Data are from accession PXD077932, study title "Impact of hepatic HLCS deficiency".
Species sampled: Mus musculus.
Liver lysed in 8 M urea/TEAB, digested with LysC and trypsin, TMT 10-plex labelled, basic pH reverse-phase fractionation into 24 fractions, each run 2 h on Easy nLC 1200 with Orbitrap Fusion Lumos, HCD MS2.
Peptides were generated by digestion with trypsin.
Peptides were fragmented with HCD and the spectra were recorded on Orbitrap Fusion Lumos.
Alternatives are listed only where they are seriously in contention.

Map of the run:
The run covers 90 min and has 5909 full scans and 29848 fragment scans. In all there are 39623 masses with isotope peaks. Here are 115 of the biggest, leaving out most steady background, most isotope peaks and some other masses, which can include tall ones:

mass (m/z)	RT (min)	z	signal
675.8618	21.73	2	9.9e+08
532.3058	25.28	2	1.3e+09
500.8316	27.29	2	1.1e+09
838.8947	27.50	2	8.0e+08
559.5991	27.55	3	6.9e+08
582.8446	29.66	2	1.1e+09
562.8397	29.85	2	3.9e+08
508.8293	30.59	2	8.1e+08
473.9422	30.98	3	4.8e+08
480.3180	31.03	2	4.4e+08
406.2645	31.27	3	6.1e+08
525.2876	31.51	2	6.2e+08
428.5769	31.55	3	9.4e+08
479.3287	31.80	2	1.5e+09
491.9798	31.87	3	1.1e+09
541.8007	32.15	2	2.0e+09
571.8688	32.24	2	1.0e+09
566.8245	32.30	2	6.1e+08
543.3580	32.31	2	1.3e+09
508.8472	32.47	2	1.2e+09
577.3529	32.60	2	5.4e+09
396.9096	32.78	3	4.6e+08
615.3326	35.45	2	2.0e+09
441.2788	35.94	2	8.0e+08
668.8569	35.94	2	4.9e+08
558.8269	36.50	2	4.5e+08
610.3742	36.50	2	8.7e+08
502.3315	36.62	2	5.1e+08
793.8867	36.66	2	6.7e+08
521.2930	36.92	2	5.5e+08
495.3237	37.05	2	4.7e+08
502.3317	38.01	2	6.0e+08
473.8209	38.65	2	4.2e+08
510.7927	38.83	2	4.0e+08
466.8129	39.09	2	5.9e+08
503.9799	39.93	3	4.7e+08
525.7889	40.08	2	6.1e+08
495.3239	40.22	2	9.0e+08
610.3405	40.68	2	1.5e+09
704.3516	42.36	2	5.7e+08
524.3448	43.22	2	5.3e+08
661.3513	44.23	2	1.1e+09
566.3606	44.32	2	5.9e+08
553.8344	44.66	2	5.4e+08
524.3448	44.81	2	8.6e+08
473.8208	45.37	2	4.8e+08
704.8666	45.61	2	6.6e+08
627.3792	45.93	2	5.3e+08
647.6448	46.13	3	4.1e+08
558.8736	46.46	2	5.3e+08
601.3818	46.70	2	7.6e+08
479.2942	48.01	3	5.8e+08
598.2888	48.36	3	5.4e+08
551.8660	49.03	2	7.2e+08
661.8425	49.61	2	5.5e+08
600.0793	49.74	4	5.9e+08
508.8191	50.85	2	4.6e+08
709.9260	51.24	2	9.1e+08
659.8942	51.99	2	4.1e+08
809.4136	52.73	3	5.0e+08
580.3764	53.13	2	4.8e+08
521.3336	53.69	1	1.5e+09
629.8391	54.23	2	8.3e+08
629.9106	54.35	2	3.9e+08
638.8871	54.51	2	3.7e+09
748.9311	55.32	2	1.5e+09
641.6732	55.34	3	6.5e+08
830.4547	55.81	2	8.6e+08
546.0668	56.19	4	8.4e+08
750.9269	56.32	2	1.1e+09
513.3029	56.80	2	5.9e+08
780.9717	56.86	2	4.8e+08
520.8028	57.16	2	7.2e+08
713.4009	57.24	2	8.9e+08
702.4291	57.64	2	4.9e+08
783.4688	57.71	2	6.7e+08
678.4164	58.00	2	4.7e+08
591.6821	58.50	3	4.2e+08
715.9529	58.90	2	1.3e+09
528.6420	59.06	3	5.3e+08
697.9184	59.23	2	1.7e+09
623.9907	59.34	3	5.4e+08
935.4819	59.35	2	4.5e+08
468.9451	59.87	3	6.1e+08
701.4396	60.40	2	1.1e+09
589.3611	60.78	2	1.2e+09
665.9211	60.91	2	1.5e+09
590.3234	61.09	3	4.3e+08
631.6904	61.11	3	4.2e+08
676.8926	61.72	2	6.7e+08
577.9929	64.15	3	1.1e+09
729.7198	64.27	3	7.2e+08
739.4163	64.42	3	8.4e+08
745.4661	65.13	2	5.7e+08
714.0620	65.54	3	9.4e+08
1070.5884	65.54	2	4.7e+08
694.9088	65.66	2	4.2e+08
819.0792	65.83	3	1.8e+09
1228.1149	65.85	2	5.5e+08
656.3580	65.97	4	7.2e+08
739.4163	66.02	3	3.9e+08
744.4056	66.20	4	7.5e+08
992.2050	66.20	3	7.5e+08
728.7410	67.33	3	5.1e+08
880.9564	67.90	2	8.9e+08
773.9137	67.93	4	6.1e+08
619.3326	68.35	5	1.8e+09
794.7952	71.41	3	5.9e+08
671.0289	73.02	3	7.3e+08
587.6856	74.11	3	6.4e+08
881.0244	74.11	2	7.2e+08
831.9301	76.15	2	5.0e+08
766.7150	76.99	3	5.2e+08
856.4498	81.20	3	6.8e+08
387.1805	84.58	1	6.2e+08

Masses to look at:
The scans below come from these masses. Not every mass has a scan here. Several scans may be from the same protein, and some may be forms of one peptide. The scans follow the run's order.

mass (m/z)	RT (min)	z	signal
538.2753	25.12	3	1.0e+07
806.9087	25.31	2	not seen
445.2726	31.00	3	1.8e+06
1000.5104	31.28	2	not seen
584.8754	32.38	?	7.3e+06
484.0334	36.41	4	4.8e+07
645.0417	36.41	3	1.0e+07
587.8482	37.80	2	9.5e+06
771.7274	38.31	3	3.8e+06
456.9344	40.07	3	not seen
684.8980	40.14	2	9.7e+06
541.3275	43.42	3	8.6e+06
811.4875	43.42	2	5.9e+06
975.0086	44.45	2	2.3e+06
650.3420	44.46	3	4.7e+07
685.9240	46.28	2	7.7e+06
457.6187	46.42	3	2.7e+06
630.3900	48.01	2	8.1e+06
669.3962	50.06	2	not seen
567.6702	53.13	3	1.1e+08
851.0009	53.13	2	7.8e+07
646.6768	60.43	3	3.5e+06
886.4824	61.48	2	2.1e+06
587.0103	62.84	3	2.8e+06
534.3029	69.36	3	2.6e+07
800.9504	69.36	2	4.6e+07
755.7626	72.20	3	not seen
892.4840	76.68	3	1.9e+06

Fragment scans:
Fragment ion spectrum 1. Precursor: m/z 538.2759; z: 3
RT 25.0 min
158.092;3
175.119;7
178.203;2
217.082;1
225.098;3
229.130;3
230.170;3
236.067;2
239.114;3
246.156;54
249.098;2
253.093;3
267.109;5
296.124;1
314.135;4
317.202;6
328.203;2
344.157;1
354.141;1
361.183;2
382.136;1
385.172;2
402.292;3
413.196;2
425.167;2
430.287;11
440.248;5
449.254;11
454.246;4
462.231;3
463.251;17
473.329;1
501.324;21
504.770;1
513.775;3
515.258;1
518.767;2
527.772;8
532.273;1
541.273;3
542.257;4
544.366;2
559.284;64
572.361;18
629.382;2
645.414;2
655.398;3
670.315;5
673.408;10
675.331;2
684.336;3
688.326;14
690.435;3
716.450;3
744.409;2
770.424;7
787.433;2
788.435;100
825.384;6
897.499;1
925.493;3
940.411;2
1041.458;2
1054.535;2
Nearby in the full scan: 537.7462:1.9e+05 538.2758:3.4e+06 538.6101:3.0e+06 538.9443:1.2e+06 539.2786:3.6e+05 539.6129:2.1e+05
Rank 1: (+229.16)-SIAATDHEPTDAR, 99%
Peak annotations:
y1-NH3 158.09
y1 175.12
int. TD 217.08
int. DH-CO 225.10
y2-NH3 229.13
intact tag 230.17
int. HE-CO 239.11
y2 246.16
int. HE-H2O 249.10
int. DH 253.09
int. HE 267.11
int. PTD-H2O 296.12
int. PTD 314.14
b1 317.20
y3-NH3 344.16
int. TDH 354.14
y3 361.18
int. DHE 382.14
int. PTDA 385.17
a2 402.29
y7^2 413.20
b2 430.29
b7-H2O^2 454.25
y4 462.23
b7^2 463.25
a3 473.33
b3 501.32
b8-H2O^2 518.77
b8^2 527.77
parent-H2O^3 532.27
y5-H2O 541.27
y5-NH3 542.26
a4 544.37
y5 559.28
b4 572.36
a5 645.41
b5-H2O 655.40
y6-H2O 670.32
b5 673.41
b11-H2O^2 675.33
b11^2 684.34
y6 688.33
b6-H2O 770.42
b6 788.44
y7 825.38
a7 897.50
b7 925.49
y8 940.41
y9 1041.46
b8 1054.54

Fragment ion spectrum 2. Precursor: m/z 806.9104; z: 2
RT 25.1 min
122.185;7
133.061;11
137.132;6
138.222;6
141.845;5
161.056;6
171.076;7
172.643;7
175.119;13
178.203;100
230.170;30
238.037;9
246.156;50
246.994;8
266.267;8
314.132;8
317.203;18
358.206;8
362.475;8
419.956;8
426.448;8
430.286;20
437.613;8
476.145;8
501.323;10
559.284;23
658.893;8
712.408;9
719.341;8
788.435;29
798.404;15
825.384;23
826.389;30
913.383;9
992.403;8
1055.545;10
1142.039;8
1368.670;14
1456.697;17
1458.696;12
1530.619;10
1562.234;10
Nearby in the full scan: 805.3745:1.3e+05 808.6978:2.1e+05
The same neutral mass as scan 1, at another charge and at about the same time. The peaks in common include that scan's b1, b2, b3, b6, y1, y2, y5 and y7.
Rank 1: (+229.16)-SIAATDHEPTDAR, 99%
Peak annotations:
y1 175.12
intact tag 230.17
y2 246.16
int. PTD 314.13
b1 317.20
b2 430.29
b3 501.32
y5 559.28
b6 788.44
parent-NH3^2 798.40
y7 825.38

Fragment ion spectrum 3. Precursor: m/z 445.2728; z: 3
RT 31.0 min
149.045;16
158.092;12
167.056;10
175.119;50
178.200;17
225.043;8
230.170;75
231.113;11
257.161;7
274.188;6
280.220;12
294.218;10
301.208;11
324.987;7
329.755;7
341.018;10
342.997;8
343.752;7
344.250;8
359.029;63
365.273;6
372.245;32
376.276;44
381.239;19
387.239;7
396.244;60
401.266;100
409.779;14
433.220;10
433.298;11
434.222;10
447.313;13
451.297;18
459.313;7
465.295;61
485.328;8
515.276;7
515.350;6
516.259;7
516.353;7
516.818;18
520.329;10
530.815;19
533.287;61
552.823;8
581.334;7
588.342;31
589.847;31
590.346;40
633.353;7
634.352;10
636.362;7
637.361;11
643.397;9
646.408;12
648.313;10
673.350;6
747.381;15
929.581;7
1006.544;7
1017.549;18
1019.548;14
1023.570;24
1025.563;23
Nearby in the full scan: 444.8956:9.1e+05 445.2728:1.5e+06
Rank 1: (+229.16)-K(+229.16)VDQMVR, 99%
Peak annotations:
y1-NH3 158.09
y1 175.12
intact tag 230.17
y2-NH3 257.16
y2 274.19
b1^2 294.22
b2^2 343.75
b3^2 401.27
b4^2 465.30
y4-H2O 515.28
y4-NH3 516.26
b5^2 530.82
y4 533.29
y5 648.31
y6 747.38
b4 929.58

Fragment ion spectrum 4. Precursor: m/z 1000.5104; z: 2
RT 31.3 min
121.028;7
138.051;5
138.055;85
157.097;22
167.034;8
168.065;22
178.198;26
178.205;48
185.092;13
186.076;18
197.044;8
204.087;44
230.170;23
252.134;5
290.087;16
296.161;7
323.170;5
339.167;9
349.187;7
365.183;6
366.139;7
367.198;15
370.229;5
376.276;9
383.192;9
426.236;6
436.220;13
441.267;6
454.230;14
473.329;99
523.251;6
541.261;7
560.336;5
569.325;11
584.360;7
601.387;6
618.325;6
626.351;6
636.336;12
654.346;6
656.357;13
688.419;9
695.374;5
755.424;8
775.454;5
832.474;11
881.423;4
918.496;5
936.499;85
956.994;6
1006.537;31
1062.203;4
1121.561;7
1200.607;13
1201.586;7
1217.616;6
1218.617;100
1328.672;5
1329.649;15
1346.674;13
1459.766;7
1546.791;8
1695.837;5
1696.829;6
Rank 1: SPPTASLQPDSSGSSQPK(+229.16), 99%
Peak annotations:
a2 157.10
b2 185.09
intact tag 230.17
int. PPT 296.16
b4-H2O 365.18
int. PPTA 367.20
y1 376.28
b4 383.19
a5 426.24
b5-H2O 436.22
b5 454.23
y2 473.33
b6-H2O 523.25
b6 541.26
y3-NH3 584.36
y3 601.39
a7 626.35
b7-H2O 636.34
b7 654.35
y4 688.42
y5 775.45
y6 832.47
y17^2 956.99
y8 1006.54
y9 1121.56
y10-H2O 1200.61
y10-NH3 1201.59
y10 1218.62
y11-H2O 1328.67
y11-NH3 1329.65
y11 1346.67
y12 1459.77
y13 1546.79

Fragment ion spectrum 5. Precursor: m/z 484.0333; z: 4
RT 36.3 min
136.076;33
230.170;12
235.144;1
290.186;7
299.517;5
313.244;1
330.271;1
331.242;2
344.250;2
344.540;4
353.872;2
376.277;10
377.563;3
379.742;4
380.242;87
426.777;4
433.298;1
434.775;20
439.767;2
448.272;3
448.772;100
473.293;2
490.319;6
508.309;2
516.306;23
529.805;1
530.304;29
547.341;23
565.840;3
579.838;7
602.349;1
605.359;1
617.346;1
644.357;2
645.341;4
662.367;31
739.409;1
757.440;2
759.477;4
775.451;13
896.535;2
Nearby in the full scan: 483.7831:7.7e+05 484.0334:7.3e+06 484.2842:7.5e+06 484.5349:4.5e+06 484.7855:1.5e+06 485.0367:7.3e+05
Rank 1: (+229.16)-K(+229.16)GDHYVLN(+0.98)GNK(+229.16), 99%
Peak annotations:
imm(Y) 136.08
intact tag 230.17
b4^3 299.52
b5^3 353.87
y1 376.28
b3^2 380.24
b4-H2O^2 439.77
b4^2 448.77
y2-NH3 473.29
y2 490.32
b5^2 530.30
y3 547.34
b6^2 579.84
y4-H2O 644.36
y9^2 645.34
y4 662.37
b3 759.48
y5 775.45
b4 896.54

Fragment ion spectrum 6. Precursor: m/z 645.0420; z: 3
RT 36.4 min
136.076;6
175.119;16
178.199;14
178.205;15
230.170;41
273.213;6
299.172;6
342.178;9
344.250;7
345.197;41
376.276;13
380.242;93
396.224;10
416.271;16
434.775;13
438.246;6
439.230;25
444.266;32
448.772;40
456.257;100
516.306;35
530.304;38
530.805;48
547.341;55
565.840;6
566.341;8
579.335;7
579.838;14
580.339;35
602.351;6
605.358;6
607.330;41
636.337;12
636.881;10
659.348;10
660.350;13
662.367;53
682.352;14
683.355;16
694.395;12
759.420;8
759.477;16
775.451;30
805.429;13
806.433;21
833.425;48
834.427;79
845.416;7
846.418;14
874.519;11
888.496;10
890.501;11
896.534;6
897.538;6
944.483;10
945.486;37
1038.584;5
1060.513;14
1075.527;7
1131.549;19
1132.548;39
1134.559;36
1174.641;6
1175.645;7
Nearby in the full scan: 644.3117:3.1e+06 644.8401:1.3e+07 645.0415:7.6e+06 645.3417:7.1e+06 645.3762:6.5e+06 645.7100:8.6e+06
Same neutral mass as scan 5, in a different charge state and at about the same time. The peaks in common include scan 5's b4, b4^2, b5^2, b6^2, y1, y3, y4 and y5.
Rank 1: (+229.16)-K(+229.16)GDHYVLN(+0.98)GNK(+229.16), 99%
Peak annotations:
imm(Y) 136.08
intact tag 230.17
y1 376.28
b3^2 380.24
b4^2 448.77
b5^2 530.30
b5^2 iso1 530.81
y3 547.34
b6^2 579.84
y9-H2O^2 636.34
y4 662.37
b3 759.48
y5 775.45
y6 874.52
b4 896.53
b4 iso1 897.54
y8 1174.64
y8 iso1 1175.65

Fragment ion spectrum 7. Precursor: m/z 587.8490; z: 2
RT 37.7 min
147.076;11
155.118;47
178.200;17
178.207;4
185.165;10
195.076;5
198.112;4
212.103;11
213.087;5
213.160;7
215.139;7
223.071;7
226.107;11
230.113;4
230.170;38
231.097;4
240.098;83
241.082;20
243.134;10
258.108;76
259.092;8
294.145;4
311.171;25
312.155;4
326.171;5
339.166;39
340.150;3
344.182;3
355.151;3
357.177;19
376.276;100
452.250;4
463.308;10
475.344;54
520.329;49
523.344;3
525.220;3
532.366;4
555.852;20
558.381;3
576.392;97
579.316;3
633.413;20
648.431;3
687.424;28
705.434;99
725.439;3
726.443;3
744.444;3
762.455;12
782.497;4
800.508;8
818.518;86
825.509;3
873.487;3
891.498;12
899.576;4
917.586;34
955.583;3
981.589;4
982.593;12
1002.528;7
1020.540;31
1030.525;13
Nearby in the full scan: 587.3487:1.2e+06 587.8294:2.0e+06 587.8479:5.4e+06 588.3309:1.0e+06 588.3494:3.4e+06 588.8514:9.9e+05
Rank 1: EQVLETVK(+229.16), 99%
Peak annotations:
int. VL-CO 185.17
int. ET-H2O 213.09
int. VL 213.16
int. LE-CO 215.14
a2 230.11
intact tag 230.17
int. ET 231.10
b2-H2O 240.10
b2-NH3 241.08
int. LE 243.13
b2 258.11
int. LET-H2O 326.17
b3-H2O 339.17
b3-NH3 340.15
int. LET 344.18
b3 357.18
y1 376.28
b4-H2O 452.25
y2 475.34
y3-H2O 558.38
y3 576.39
y4-H2O 687.42
y4 705.43
y5-H2O 800.51
y5 818.52
y6-H2O 899.58
y6 917.59

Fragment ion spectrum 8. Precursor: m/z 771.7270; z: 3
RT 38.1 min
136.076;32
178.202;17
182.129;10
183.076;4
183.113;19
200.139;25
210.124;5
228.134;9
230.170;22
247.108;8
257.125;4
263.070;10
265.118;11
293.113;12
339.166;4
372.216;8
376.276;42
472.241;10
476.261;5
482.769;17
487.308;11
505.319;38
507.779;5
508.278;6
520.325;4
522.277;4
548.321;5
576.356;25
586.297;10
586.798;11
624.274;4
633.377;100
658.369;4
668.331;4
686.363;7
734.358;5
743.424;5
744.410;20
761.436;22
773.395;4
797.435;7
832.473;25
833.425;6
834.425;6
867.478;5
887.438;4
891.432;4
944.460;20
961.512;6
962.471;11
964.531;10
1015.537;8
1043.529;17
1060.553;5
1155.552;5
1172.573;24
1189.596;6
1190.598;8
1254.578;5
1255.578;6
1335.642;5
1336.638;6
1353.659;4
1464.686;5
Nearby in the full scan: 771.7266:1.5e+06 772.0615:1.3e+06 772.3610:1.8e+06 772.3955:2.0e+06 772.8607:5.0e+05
Rank 1: QVAGPLHSNGVEYEAQGAEK(+229.16), 99%
Peak annotations:
imm(Y) 136.08
a2 200.14
b2-H2O 210.12
b2 228.13
intact tag 230.17
int. AQG 257.13
int. EY-CO 265.12
int. EY 293.11
b4-NH3 339.17
y5-H2O^2 372.22
y1 376.28
b10-H2O^2 472.24
y2-H2O 487.31
y2 505.32
b6-H2O 548.32
y3 576.36
b12-H2O^2 586.30
b12-H2O^2 iso1 586.80
y4 633.38
b7-NH3 686.36
y5-H2O 743.42
y5-NH3 744.41
y5 761.44
b8-NH3 773.40
y6 832.47
b9-NH3 887.44
b10-NH3 944.46
y7 961.51
y18^2 1043.53
b11 1060.55
b12-NH3 1172.57
b12 1189.60
b12 iso1 1190.60
b13-NH3 1335.64
b13-NH3 iso1 1336.64
b14-NH3 1464.69

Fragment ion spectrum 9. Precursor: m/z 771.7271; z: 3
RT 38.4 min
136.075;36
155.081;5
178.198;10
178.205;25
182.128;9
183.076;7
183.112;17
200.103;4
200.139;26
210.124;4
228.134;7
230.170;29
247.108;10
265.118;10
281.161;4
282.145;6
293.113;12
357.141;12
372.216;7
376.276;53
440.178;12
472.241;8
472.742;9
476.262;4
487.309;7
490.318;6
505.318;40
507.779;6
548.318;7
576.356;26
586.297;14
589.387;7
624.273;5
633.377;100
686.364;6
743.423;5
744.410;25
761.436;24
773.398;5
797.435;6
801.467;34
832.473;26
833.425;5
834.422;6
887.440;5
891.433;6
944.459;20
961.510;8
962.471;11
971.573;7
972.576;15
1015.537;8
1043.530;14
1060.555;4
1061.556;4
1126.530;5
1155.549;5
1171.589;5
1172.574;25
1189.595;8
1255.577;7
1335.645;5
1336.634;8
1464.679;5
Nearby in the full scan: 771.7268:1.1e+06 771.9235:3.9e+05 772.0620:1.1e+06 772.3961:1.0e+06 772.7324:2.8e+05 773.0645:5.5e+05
Same precursor as scan 8 and at about the same time. Recurring here: that scan's y1, y2, y3, y4, y5, y6, y7 and y18^2.
Rank 1: QVAGPLHSNGVEYEAQGAEK(+229.16), 99%
Peak annotations:
imm(Y) 136.08
int. GP 155.08
int. AQ 200.10
a2 200.14
b2-H2O 210.12
b2 228.13
intact tag 230.17
int. EY-CO 265.12
b3-H2O 281.16
b3-NH3 282.15
int. EY 293.11
y5-H2O^2 372.22
y1 376.28
b10-H2O^2 472.24
b10-H2O^2 iso1 472.74
y2-H2O 487.31
y2 505.32
b6-H2O 548.32
y3 576.36
b12-H2O^2 586.30
y4 633.38
b7-NH3 686.36
y5-H2O 743.42
y5-NH3 744.41
y5 761.44
b8-NH3 773.40
y6 832.47
b9-NH3 887.44
b10-NH3 944.46
y7 961.51
y18^2 1043.53
b11 1060.56
b11 iso1 1061.56
b12-H2O 1171.59
b12-NH3 1172.57
b12 1189.60
b13-NH3 1335.65
b14-NH3 1464.68

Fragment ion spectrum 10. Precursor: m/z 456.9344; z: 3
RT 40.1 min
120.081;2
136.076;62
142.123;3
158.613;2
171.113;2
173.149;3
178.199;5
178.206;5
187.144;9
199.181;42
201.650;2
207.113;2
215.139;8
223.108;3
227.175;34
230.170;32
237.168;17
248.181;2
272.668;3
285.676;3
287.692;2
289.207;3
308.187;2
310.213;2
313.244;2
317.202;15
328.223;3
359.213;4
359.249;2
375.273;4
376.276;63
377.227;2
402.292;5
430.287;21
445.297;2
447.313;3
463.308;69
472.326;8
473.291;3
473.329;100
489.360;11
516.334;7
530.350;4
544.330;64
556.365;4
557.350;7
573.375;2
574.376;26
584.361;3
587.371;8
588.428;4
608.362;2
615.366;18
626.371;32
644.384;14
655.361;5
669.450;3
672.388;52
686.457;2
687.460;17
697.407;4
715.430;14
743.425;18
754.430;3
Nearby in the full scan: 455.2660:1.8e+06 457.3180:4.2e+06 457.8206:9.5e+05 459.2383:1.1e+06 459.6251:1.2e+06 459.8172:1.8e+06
Rank 1: (+229.16)-SLNAGAYSK(+229.16), 99%
Peak annotations:
imm(Y) 136.08
intact tag 230.17
a1 289.21
b1 317.20
y1-NH3 359.25
y1 376.28
a2 402.29
b2 430.29
y2-H2O 445.30
y2 463.31
a3 516.33
b3 544.33
a4 587.37
y3-H2O 608.36
b4 615.37
y3 626.37
b5-NH3 655.36
b5 672.39
y4 697.41
a6 715.43
b6 743.43
y5 754.43

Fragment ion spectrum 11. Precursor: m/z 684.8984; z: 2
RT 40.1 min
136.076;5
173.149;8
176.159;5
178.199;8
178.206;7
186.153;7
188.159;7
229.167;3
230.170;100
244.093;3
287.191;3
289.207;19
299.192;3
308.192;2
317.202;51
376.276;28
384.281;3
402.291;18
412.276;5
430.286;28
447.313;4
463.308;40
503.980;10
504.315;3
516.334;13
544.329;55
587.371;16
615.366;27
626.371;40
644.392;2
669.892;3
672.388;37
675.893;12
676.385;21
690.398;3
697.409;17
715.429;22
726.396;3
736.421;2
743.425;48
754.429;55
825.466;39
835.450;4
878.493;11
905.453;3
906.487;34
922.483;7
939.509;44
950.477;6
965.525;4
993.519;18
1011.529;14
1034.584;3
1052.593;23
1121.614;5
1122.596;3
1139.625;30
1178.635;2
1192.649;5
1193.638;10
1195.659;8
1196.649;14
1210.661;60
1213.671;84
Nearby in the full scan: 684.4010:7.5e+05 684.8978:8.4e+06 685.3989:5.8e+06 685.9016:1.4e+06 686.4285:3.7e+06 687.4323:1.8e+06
Same neutral mass as scan 10, in a different charge state and at about the same time. Shared peaks include that scan's b4, b5, b6, y1, y2, y3, y4 and y5.
Rank 1: (+229.16)-SLNAGAYSK(+229.16), 99%
Peak annotations:
imm(Y) 136.08
intact tag 230.17
a1 289.21
b1 317.20
y1 376.28
a2 402.29
b2-H2O 412.28
b2 430.29
y2 463.31
a3 516.33
b3 544.33
a4 587.37
b4 615.37
y3 626.37
a5 644.39
b5 672.39
parent-H2O^2 675.89
parent-NH3^2 676.39
y4 697.41
a6 715.43
b6-NH3 726.40
y5-H2O 736.42
b6 743.43
y5 754.43
y6 825.47
a7 878.49
b7 906.49
y7-NH3 922.48
y7 939.51
a8 965.53
b8 993.52
y8-H2O 1034.58
y8 1052.59

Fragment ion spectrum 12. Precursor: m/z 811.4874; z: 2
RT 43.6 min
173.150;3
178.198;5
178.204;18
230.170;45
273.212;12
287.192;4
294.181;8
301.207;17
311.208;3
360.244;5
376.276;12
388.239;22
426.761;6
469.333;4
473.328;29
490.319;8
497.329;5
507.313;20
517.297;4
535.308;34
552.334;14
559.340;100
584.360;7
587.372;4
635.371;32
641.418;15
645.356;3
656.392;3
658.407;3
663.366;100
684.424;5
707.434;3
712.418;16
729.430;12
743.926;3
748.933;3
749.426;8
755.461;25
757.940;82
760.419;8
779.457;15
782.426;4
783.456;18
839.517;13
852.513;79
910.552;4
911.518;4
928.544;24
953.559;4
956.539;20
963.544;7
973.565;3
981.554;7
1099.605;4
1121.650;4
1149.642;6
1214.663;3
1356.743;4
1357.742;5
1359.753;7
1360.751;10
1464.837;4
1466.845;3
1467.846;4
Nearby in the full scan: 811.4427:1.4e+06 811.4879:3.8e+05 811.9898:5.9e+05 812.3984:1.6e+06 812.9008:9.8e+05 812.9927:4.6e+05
Rank 1: (+229.16)-GPLSQAPTPAPK(+229.16), 99%
Peak annotations:
intact tag 230.17
b1 287.19
y1 376.28
a3 469.33
y2 473.33
b3 497.33
b4 584.36
y4 641.42
a5 684.42
b5 712.42
a6 755.46
b6 783.46
y6 839.52
y7 910.55
a8 953.56
b8-H2O 963.54
b8 981.55
a10 1121.65
b10 1149.64

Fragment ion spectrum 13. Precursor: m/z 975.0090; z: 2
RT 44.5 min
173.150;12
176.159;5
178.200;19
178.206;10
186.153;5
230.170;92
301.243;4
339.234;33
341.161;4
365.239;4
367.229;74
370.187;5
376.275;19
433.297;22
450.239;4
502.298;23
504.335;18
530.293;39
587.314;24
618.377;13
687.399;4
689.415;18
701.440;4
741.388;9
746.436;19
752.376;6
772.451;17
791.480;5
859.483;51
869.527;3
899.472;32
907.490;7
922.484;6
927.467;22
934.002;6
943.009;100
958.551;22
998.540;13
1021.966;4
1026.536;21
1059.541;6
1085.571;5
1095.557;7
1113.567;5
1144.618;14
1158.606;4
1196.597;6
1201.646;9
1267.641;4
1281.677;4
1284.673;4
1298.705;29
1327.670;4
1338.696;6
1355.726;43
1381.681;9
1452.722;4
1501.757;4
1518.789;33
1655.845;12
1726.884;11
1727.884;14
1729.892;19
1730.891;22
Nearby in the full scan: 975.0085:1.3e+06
Rank 1: (+229.16)-HYGPGWVSM(+15.99)ANAGK(+229.16), 99%
Peak annotations:
intact tag 230.17
a1 339.23
int. PGW 341.16
b1 367.23
y1 376.28
y2 433.30
a2 502.30
y3 504.34
b2 530.29
b3 587.31
y4 618.38
y5 689.42
b5 741.39
y6-CH4SO 772.45
y7-CH4SO 859.48
a6 899.47
b6 927.47
parent-CH4SO^2 943.01
y8-CH4SO 958.55
a7 998.54
b7 1026.54
a8 1085.57
b8-H2O 1095.56
b8 1113.57
b9-CH4SO 1196.60
y10-CH4SO 1201.65
b10-CH4SO 1267.64
y11-CH4SO 1298.71
y12-CH4SO 1355.73
b11-CH4SO 1381.68
b12-CH4SO 1452.72
y13-CH4SO 1518.79

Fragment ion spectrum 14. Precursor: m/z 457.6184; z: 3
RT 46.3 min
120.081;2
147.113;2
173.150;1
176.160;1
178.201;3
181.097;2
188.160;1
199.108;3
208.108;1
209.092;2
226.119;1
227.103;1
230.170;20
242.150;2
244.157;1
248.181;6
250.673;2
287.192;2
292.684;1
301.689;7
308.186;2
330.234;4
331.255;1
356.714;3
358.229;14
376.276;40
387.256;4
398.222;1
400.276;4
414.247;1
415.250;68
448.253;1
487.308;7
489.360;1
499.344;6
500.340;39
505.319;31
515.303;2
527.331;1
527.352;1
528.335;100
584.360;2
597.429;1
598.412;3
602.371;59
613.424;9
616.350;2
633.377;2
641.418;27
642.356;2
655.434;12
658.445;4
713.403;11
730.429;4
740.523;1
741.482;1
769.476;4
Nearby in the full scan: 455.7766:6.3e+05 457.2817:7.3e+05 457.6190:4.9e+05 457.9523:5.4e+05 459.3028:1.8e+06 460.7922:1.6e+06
Rank 1: (+229.16)-QGLLQPEK(+229.16), 90%
Peak annotations:
int. PE-CO 199.11
int. PE-H2O 209.09
int. QP 226.12
int. PE 227.10
intact tag 230.17
int. LQ 242.15
y2-H2O^2 244.16
y3-H2O^2 292.68
y3^2 301.69
a1 330.23
y4-H2O^2 356.71
b1 358.23
y1 376.28
a2 387.26
b2-NH3 398.22
b2 415.25
y2-H2O 487.31
a3 500.34
y2 505.32
b3 528.34
y3-H2O 584.36
y3 602.37
a4 613.42
b4 641.42
y4-NH3 713.40
y4 730.43
a5 741.48
b5 769.48

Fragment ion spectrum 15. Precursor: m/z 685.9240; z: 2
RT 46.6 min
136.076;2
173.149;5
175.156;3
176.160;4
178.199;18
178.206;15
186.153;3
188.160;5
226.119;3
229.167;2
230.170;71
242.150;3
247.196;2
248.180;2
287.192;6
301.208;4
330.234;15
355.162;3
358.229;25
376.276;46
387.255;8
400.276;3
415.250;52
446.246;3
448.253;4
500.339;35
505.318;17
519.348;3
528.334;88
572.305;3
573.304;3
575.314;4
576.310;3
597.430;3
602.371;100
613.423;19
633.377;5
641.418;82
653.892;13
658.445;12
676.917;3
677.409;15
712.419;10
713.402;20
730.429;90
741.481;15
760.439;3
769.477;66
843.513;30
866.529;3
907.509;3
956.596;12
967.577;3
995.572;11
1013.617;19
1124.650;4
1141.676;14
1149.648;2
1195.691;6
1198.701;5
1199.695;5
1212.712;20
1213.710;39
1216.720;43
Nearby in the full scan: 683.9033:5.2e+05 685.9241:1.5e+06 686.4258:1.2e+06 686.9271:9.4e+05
The same neutral mass as scan 14, at another charge and at about the same time. Recurring here: that scan's b2, b3, b4, b5, y1, y2, y3 and y4.
Rank 1: (+229.16)-QGLLQPEK(+229.16), 90%
Peak annotations:
int. QP 226.12
intact tag 230.17
int. LQ 242.15
a1 330.23
int. QPE 355.16
b1 358.23
y1 376.28
a2 387.26
b2 415.25
a3 500.34
y2 505.32
b3 528.33
y3 602.37
a4 613.42
b4 641.42
parent-H2O^2 676.92
parent-NH3^2 677.41
y4-H2O 712.42
y4-NH3 713.40
y4 730.43
a5 741.48
b5 769.48
y5 843.51
b6 866.53
y6 956.60
a7 967.58
b7 995.57
y7 1013.62

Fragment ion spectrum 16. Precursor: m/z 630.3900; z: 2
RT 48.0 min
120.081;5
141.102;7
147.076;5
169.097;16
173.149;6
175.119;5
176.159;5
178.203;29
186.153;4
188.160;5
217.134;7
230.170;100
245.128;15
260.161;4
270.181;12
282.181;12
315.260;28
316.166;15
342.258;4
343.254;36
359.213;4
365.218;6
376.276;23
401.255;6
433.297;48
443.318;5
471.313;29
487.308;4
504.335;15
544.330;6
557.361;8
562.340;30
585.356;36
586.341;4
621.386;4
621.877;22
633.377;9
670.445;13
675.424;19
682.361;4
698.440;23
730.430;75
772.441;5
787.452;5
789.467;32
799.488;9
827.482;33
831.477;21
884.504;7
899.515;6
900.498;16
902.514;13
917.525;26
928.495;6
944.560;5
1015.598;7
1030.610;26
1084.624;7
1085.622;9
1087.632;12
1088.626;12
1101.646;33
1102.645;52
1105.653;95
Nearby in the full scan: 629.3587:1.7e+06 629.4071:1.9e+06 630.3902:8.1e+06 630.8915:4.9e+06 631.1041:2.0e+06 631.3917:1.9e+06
Rank 1: (+229.16)-LQNLEGK(+229.16), 99%
Peak annotations:
intact tag 230.17
a1 315.26
b1 343.25
y1 376.28
y2 433.30
a2 443.32
b2 471.31
y3-H2O 544.33
a3 557.36
y3 562.34
b3 585.36
parent-H2O^2 621.39
parent-NH3^2 621.88
a4 670.45
y4 675.42
b4 698.44
y5-NH3 772.44
y5 789.47
a5 799.49
b5 827.48
b6 884.50
y6-H2O 899.52
y6-NH3 900.50
y6 917.53

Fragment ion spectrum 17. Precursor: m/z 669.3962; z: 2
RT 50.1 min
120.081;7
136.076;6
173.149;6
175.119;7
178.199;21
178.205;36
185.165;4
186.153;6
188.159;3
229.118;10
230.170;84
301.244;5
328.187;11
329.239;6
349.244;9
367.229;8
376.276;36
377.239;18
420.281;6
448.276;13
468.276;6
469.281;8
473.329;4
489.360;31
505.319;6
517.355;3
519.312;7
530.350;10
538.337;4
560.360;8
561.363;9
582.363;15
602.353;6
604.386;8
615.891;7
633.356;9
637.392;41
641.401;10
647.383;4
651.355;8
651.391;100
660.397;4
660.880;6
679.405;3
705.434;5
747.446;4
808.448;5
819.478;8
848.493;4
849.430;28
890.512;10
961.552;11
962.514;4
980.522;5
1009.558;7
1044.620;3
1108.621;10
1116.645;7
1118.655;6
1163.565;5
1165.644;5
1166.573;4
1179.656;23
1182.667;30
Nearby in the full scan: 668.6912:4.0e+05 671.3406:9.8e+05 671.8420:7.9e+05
Rank 1: (+229.16)-FAANTDLK(+229.16), 99%
Peak annotations:
imm(F) 120.08
intact tag 230.17
a1 349.24
y1 376.28
b1 377.24
a2 420.28
b2 448.28
y2 489.36
b3 519.31
y3 604.39
b4 633.36
parent-NH3^2 660.88
y4 705.43
y5 819.48
b6 849.43
y6 890.51
y7 961.55
b7 962.51

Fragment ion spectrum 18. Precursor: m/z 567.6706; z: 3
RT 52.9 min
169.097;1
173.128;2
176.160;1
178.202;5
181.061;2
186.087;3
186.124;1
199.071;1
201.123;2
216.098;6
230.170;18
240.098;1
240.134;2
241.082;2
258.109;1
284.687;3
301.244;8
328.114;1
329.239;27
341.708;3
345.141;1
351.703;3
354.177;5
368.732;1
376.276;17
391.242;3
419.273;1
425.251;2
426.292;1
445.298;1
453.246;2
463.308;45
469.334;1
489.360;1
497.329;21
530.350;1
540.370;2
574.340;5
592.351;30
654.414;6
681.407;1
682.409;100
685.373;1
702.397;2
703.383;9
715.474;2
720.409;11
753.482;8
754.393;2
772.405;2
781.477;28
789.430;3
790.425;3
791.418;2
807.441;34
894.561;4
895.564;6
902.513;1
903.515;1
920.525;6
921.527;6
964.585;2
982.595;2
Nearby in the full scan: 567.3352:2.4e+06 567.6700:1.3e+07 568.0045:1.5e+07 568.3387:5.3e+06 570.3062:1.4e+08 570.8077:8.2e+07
Rank 1: (+229.16)-VPAANVLSQESK(+229.16), 99%
Peak annotations:
int. PA 169.10
int. LS-CO 173.13
int. AN 186.09
int. LS 201.12
int. SQ 216.10
intact tag 230.17
int. QE-H2O 240.10
int. PAA 240.13
int. QE 258.11
a1 301.24
b1 329.24
int. SQE 345.14
y4-H2O^2 351.70
int. PAAN 354.18
y1 376.28
b2 426.29
y2-H2O 445.30
int. PAANV 453.25
y2 463.31
a3 469.33
b3 497.33
y3-H2O 574.34
y3 592.35
a5 654.41
b5 682.41
y4-H2O 702.40
y4-NH3 703.38
y4 720.41
a6 753.48
b6 781.48
y5-H2O 789.43
y5 807.44
b7 894.56
y6-H2O 902.51
y6-H2O iso1 903.52
y6 920.53
y6 iso1 921.53

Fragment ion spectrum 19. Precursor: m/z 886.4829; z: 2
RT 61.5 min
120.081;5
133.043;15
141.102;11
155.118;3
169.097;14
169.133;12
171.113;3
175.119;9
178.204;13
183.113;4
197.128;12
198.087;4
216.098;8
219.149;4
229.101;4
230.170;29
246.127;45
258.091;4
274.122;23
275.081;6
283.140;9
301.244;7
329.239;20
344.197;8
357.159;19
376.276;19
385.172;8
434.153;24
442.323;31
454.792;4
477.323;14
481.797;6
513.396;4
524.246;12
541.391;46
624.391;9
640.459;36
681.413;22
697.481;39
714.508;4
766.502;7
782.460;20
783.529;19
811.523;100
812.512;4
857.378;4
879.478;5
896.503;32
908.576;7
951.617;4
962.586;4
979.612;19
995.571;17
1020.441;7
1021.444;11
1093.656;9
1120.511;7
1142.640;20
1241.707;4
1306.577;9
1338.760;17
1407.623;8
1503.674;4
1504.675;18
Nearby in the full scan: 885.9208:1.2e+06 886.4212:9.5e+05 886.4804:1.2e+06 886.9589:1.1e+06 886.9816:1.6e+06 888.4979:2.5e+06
Rank 1: (+229.16)-VIVVGNPANTNC(+57.02)LTA, 99%
Peak annotations:
imm(C(cam)) 133.04
intact tag 230.17
int. NPA 283.14
a1 301.24
b1 329.24
b2 442.32
a3 513.40
b3 541.39
b4 640.46
b5 697.48
a6 783.53
b6 811.52
b7 908.58
a8 951.62
b8-NH3 962.59
b8 979.61
b9 1093.66

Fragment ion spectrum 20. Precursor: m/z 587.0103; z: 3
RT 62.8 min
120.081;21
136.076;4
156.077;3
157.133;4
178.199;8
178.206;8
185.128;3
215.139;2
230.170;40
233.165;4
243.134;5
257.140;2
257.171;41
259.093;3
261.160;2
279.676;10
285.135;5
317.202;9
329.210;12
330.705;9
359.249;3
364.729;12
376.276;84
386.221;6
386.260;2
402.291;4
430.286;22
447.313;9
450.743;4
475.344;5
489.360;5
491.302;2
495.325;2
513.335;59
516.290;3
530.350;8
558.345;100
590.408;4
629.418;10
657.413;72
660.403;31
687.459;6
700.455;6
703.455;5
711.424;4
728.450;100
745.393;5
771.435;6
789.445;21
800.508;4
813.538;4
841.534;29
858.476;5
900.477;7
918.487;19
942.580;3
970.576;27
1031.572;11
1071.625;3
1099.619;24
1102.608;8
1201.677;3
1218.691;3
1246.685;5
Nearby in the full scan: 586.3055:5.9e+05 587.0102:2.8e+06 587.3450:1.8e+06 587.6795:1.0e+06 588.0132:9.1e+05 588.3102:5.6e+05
Rank 1: (+229.16)-SLQVALEEFHK(+229.16), 99%
Peak annotations:
imm(F) 120.08
int. AL-CO 157.13
int. AL 185.13
int. LE-CO 215.14
intact tag 230.17
int. LE 243.13
int. FH-CO 257.14
y2^2 257.17
int. EE 259.09
int. FH 285.14
b1 317.20
y3^2 330.71
y1-NH3 359.25
y1 376.28
y4-H2O^2 386.22
a2 402.29
b2 430.29
y5-H2O^2 450.74
y2-H2O 495.33
y2 513.34
y6^2 516.29
a3 530.35
b3 558.35
a4 629.42
b4 657.41
y3 660.40
a5 700.46
b5-NH3 711.42
b5 728.45
y4-H2O 771.44
y4 789.45
a6 813.54
b6 841.53
y5-H2O 900.48
y5 918.49
a7 942.58
b7 970.58
y6 1031.57
a8 1071.63
b8 1099.62
y7 1102.61
y8 1201.68
a9 1218.69
b9 1246.69

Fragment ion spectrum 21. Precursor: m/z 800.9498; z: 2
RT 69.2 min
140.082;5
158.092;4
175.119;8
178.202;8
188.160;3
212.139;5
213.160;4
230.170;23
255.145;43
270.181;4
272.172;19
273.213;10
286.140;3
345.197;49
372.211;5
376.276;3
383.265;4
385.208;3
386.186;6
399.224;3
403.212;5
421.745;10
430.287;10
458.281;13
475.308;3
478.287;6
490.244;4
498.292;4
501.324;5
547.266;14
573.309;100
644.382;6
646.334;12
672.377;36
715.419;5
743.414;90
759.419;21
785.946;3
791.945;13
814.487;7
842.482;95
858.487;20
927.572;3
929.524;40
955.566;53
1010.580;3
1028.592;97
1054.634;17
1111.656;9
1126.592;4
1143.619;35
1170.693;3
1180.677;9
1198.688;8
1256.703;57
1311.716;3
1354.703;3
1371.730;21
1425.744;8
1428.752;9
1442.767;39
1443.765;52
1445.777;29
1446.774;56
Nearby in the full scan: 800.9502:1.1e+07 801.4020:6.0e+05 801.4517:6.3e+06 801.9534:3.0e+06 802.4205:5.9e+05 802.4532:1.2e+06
Rank 1: (+229.16)-DLDVAVLVGSMPR, 99%
Peak annotations:
y1-NH3 158.09
y1 175.12
int. VL 213.16
intact tag 230.17
y2-NH3 255.15
int. VAV 270.18
y2 272.17
int. DVA 286.14
b1 345.20
int. VAVL 383.27
int. DVAV 385.21
y3-NH3 386.19
int. LDVA 399.22
y3 403.21
a2 430.29
b2 458.28
y4 490.24
y5 547.27
b3 573.31
a4 644.38
y6 646.33
b4 672.38
a5 715.42
b5 743.41
y7 759.42
parent-H2O^2 791.95
a6 814.49
b6 842.48
y8 858.49
a7 927.57
y9 929.52
b7 955.57
y10-H2O 1010.58
y10 1028.59
b8 1054.63
b9 1111.66
y11-NH3 1126.59
y11 1143.62
a10 1170.69
b10-H2O 1180.68
b10 1198.69
y12 1256.70
b11-H2O 1311.72

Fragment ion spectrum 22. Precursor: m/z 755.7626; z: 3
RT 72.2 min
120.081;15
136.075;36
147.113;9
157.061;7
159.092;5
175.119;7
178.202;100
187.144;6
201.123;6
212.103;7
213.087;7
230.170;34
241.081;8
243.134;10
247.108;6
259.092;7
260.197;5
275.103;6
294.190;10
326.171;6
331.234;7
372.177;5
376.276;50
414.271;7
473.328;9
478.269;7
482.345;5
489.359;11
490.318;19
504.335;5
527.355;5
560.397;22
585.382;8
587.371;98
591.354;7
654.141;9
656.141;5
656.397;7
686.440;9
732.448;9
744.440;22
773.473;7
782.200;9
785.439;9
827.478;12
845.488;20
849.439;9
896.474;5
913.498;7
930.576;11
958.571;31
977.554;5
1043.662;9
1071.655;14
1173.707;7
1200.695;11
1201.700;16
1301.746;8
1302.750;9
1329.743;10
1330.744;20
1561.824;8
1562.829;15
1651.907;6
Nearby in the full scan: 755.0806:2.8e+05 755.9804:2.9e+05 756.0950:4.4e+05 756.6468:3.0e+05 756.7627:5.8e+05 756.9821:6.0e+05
Rank 1: RIVLFDTLLEEYSVPNK(+229.16), 99%
Peak annotations:
imm(F) 120.08
imm(Y) 136.08
int. PN 212.10
intact tag 230.17
int. EE-H2O 241.08
int. LE 243.13
int. EE 259.09
y3^2 294.19
int. LEE 372.18
y1 376.28
b4 482.35
y2 490.32
y3 587.37
y4 686.44
b6 744.44
y5 773.47
b7-H2O 827.48
b7 845.49
a8 930.58
b8 958.57
a9 1043.66
b9 1071.66
b10 1200.70
b10 iso1 1201.70
a11 1301.75
a11 iso1 1302.75
b11 1329.74
b13-H2O 1561.82
b13-H2O iso1 1562.83

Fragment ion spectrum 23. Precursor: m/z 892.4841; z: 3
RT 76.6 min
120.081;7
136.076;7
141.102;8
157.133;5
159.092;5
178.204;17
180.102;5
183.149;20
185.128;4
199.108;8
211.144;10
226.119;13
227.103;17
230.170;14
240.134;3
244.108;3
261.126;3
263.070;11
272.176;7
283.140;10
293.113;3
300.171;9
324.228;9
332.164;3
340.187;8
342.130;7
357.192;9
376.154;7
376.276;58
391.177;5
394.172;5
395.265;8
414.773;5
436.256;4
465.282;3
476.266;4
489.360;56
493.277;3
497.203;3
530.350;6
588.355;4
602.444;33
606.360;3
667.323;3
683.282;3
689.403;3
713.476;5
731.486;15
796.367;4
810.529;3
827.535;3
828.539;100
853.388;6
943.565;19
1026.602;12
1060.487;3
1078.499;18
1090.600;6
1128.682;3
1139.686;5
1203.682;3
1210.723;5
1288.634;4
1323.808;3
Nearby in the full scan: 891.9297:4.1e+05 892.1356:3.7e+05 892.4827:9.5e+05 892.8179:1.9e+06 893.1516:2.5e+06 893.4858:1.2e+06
Rank 1: IWGFYEGPQPILAIM(+15.99)DPEIIK(+229.16), 99%
Peak annotations:
imm(F) 120.08
imm(Y) 136.08
int. LA-CO 157.13
imm(W) 159.09
int. PI-CO 183.15
int. LA 185.13
int. PE-CO 199.11
int. PI 211.14
int. PQ 226.12
int. PE 227.10
intact tag 230.17
int. WG 244.11
int. IM(+15.99) 261.13
int. M(+15.99)D 263.07
a2 272.18
int. GPQ 283.14
int. YE 293.11
b2 300.17
int. PIL 324.23
int. AIM(+15.99) 332.16
int. PEI 340.19
int. DPE 342.13
b3 357.19
int. IM(+15.99)D 376.15
y1 376.28
int. WGF 391.18
int. PILA 395.27
y5^2 414.77
int. PQPI 436.26
y2 489.36
int. GFYE 497.20
y3 602.44
b5 667.32
y4-H2O 713.48
y4 731.49
b6 796.37
y5-H2O 810.53
y5 828.54
b7 853.39
y6 943.57
y7-CH4SO 1026.60
b9-H2O 1060.49
b9 1078.50
y7 1090.60
y8-CH4SO 1139.69
y8 1203.68
y9-CH4SO 1210.72
b11 1288.63
y10-CH4SO 1323.81

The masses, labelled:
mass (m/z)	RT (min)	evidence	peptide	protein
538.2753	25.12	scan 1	(+229.16)-SIAATDHEPTDAR	Enpep
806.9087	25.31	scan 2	(+229.16)-SIAATDHEPTDAR	Enpep
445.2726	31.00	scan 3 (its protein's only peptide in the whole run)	(+229.16)-K(+229.16)VDQMVR	Man2b1 (rests on one peptide)
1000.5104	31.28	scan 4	SPPTASLQPDSSGSSQPK(+229.16)	Ppfibp2
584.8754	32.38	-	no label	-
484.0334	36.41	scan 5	(+229.16)-K(+229.16)GDHYVLN(+0.98)GNK(+229.16)	Ivd
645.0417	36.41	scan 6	(+229.16)-K(+229.16)GDHYVLN(+0.98)GNK(+229.16)	Ivd
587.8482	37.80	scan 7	EQVLETVK(+229.16)	Enpep
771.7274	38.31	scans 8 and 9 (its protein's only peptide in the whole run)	QVAGPLHSNGVEYEAQGAEK(+229.16)	Slc38a4 (rests on one peptide)
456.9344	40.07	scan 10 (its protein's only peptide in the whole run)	(+229.16)-SLNAGAYSK(+229.16)	Ppt1 (rests on one peptide)
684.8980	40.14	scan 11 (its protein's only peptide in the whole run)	(+229.16)-SLNAGAYSK(+229.16)	Ppt1 (rests on one peptide)
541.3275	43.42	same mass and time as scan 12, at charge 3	(+229.16)-GPLSQAPTPAPK(+229.16)	Zyx
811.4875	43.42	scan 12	(+229.16)-GPLSQAPTPAPK(+229.16)	Zyx
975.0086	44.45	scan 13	(+229.16)-HYGPGWVSM(+15.99)ANAGK(+229.16)	Ppib
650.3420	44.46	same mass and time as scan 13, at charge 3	(+229.16)-HYGPGWVSM(+15.99)ANAGK(+229.16)	Ppib
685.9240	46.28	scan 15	(+229.16)-QGLLQPEK(+229.16)	-
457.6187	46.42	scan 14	(+229.16)-QGLLQPEK(+229.16)	-
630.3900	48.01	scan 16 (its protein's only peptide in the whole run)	(+229.16)-LQNLEGK(+229.16)	Arfgap2 (rests on one peptide)
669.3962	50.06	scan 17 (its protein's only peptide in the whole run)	(+229.16)-FAANTDLK(+229.16)	Adpgk (rests on one peptide)
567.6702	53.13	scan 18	(+229.16)-VPAANVLSQESK(+229.16)	Ivd
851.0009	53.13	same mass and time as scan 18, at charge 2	(+229.16)-VPAANVLSQESK(+229.16)	Ivd
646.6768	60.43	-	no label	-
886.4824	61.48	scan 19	(+229.16)-VIVVGNPANTNC(+57.02)LTA	Mdh1
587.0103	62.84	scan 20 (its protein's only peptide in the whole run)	(+229.16)-SLQVALEEFHK(+229.16)	Rarres2 (rests on one peptide)
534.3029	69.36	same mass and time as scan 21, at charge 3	(+229.16)-DLDVAVLVGSMPR	Mdh1
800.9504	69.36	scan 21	(+229.16)-DLDVAVLVGSMPR	Mdh1
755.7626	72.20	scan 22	RIVLFDTLLEEYSVPNK(+229.16)	Zmpste24
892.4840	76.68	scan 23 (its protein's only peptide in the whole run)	IWGFYEGPQPILAIM(+15.99)DPEIIK(+229.16)	Cyp3a25 (rests on one peptide)

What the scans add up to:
- Scans 1, 2 and 7: 2 peptides of Glutamyl aminopeptidase (Enpep, P16406). These scans cover residues 208-220 and 917-924 of its 945 residues.
- Scans 5, 6 and 18: 2 peptides of Isovaleryl-CoA dehydrogenase, mitochondrial (Ivd, Q9JHI5). These scans cover residues 184-194 and 261-272 of its 424 residues.
- Scans 19 and 21: 2 peptides of Malate dehydrogenase, cytoplasmic (Mdh1, P14152). These scans cover residues 80-92 and 126-140 of its 334 residues.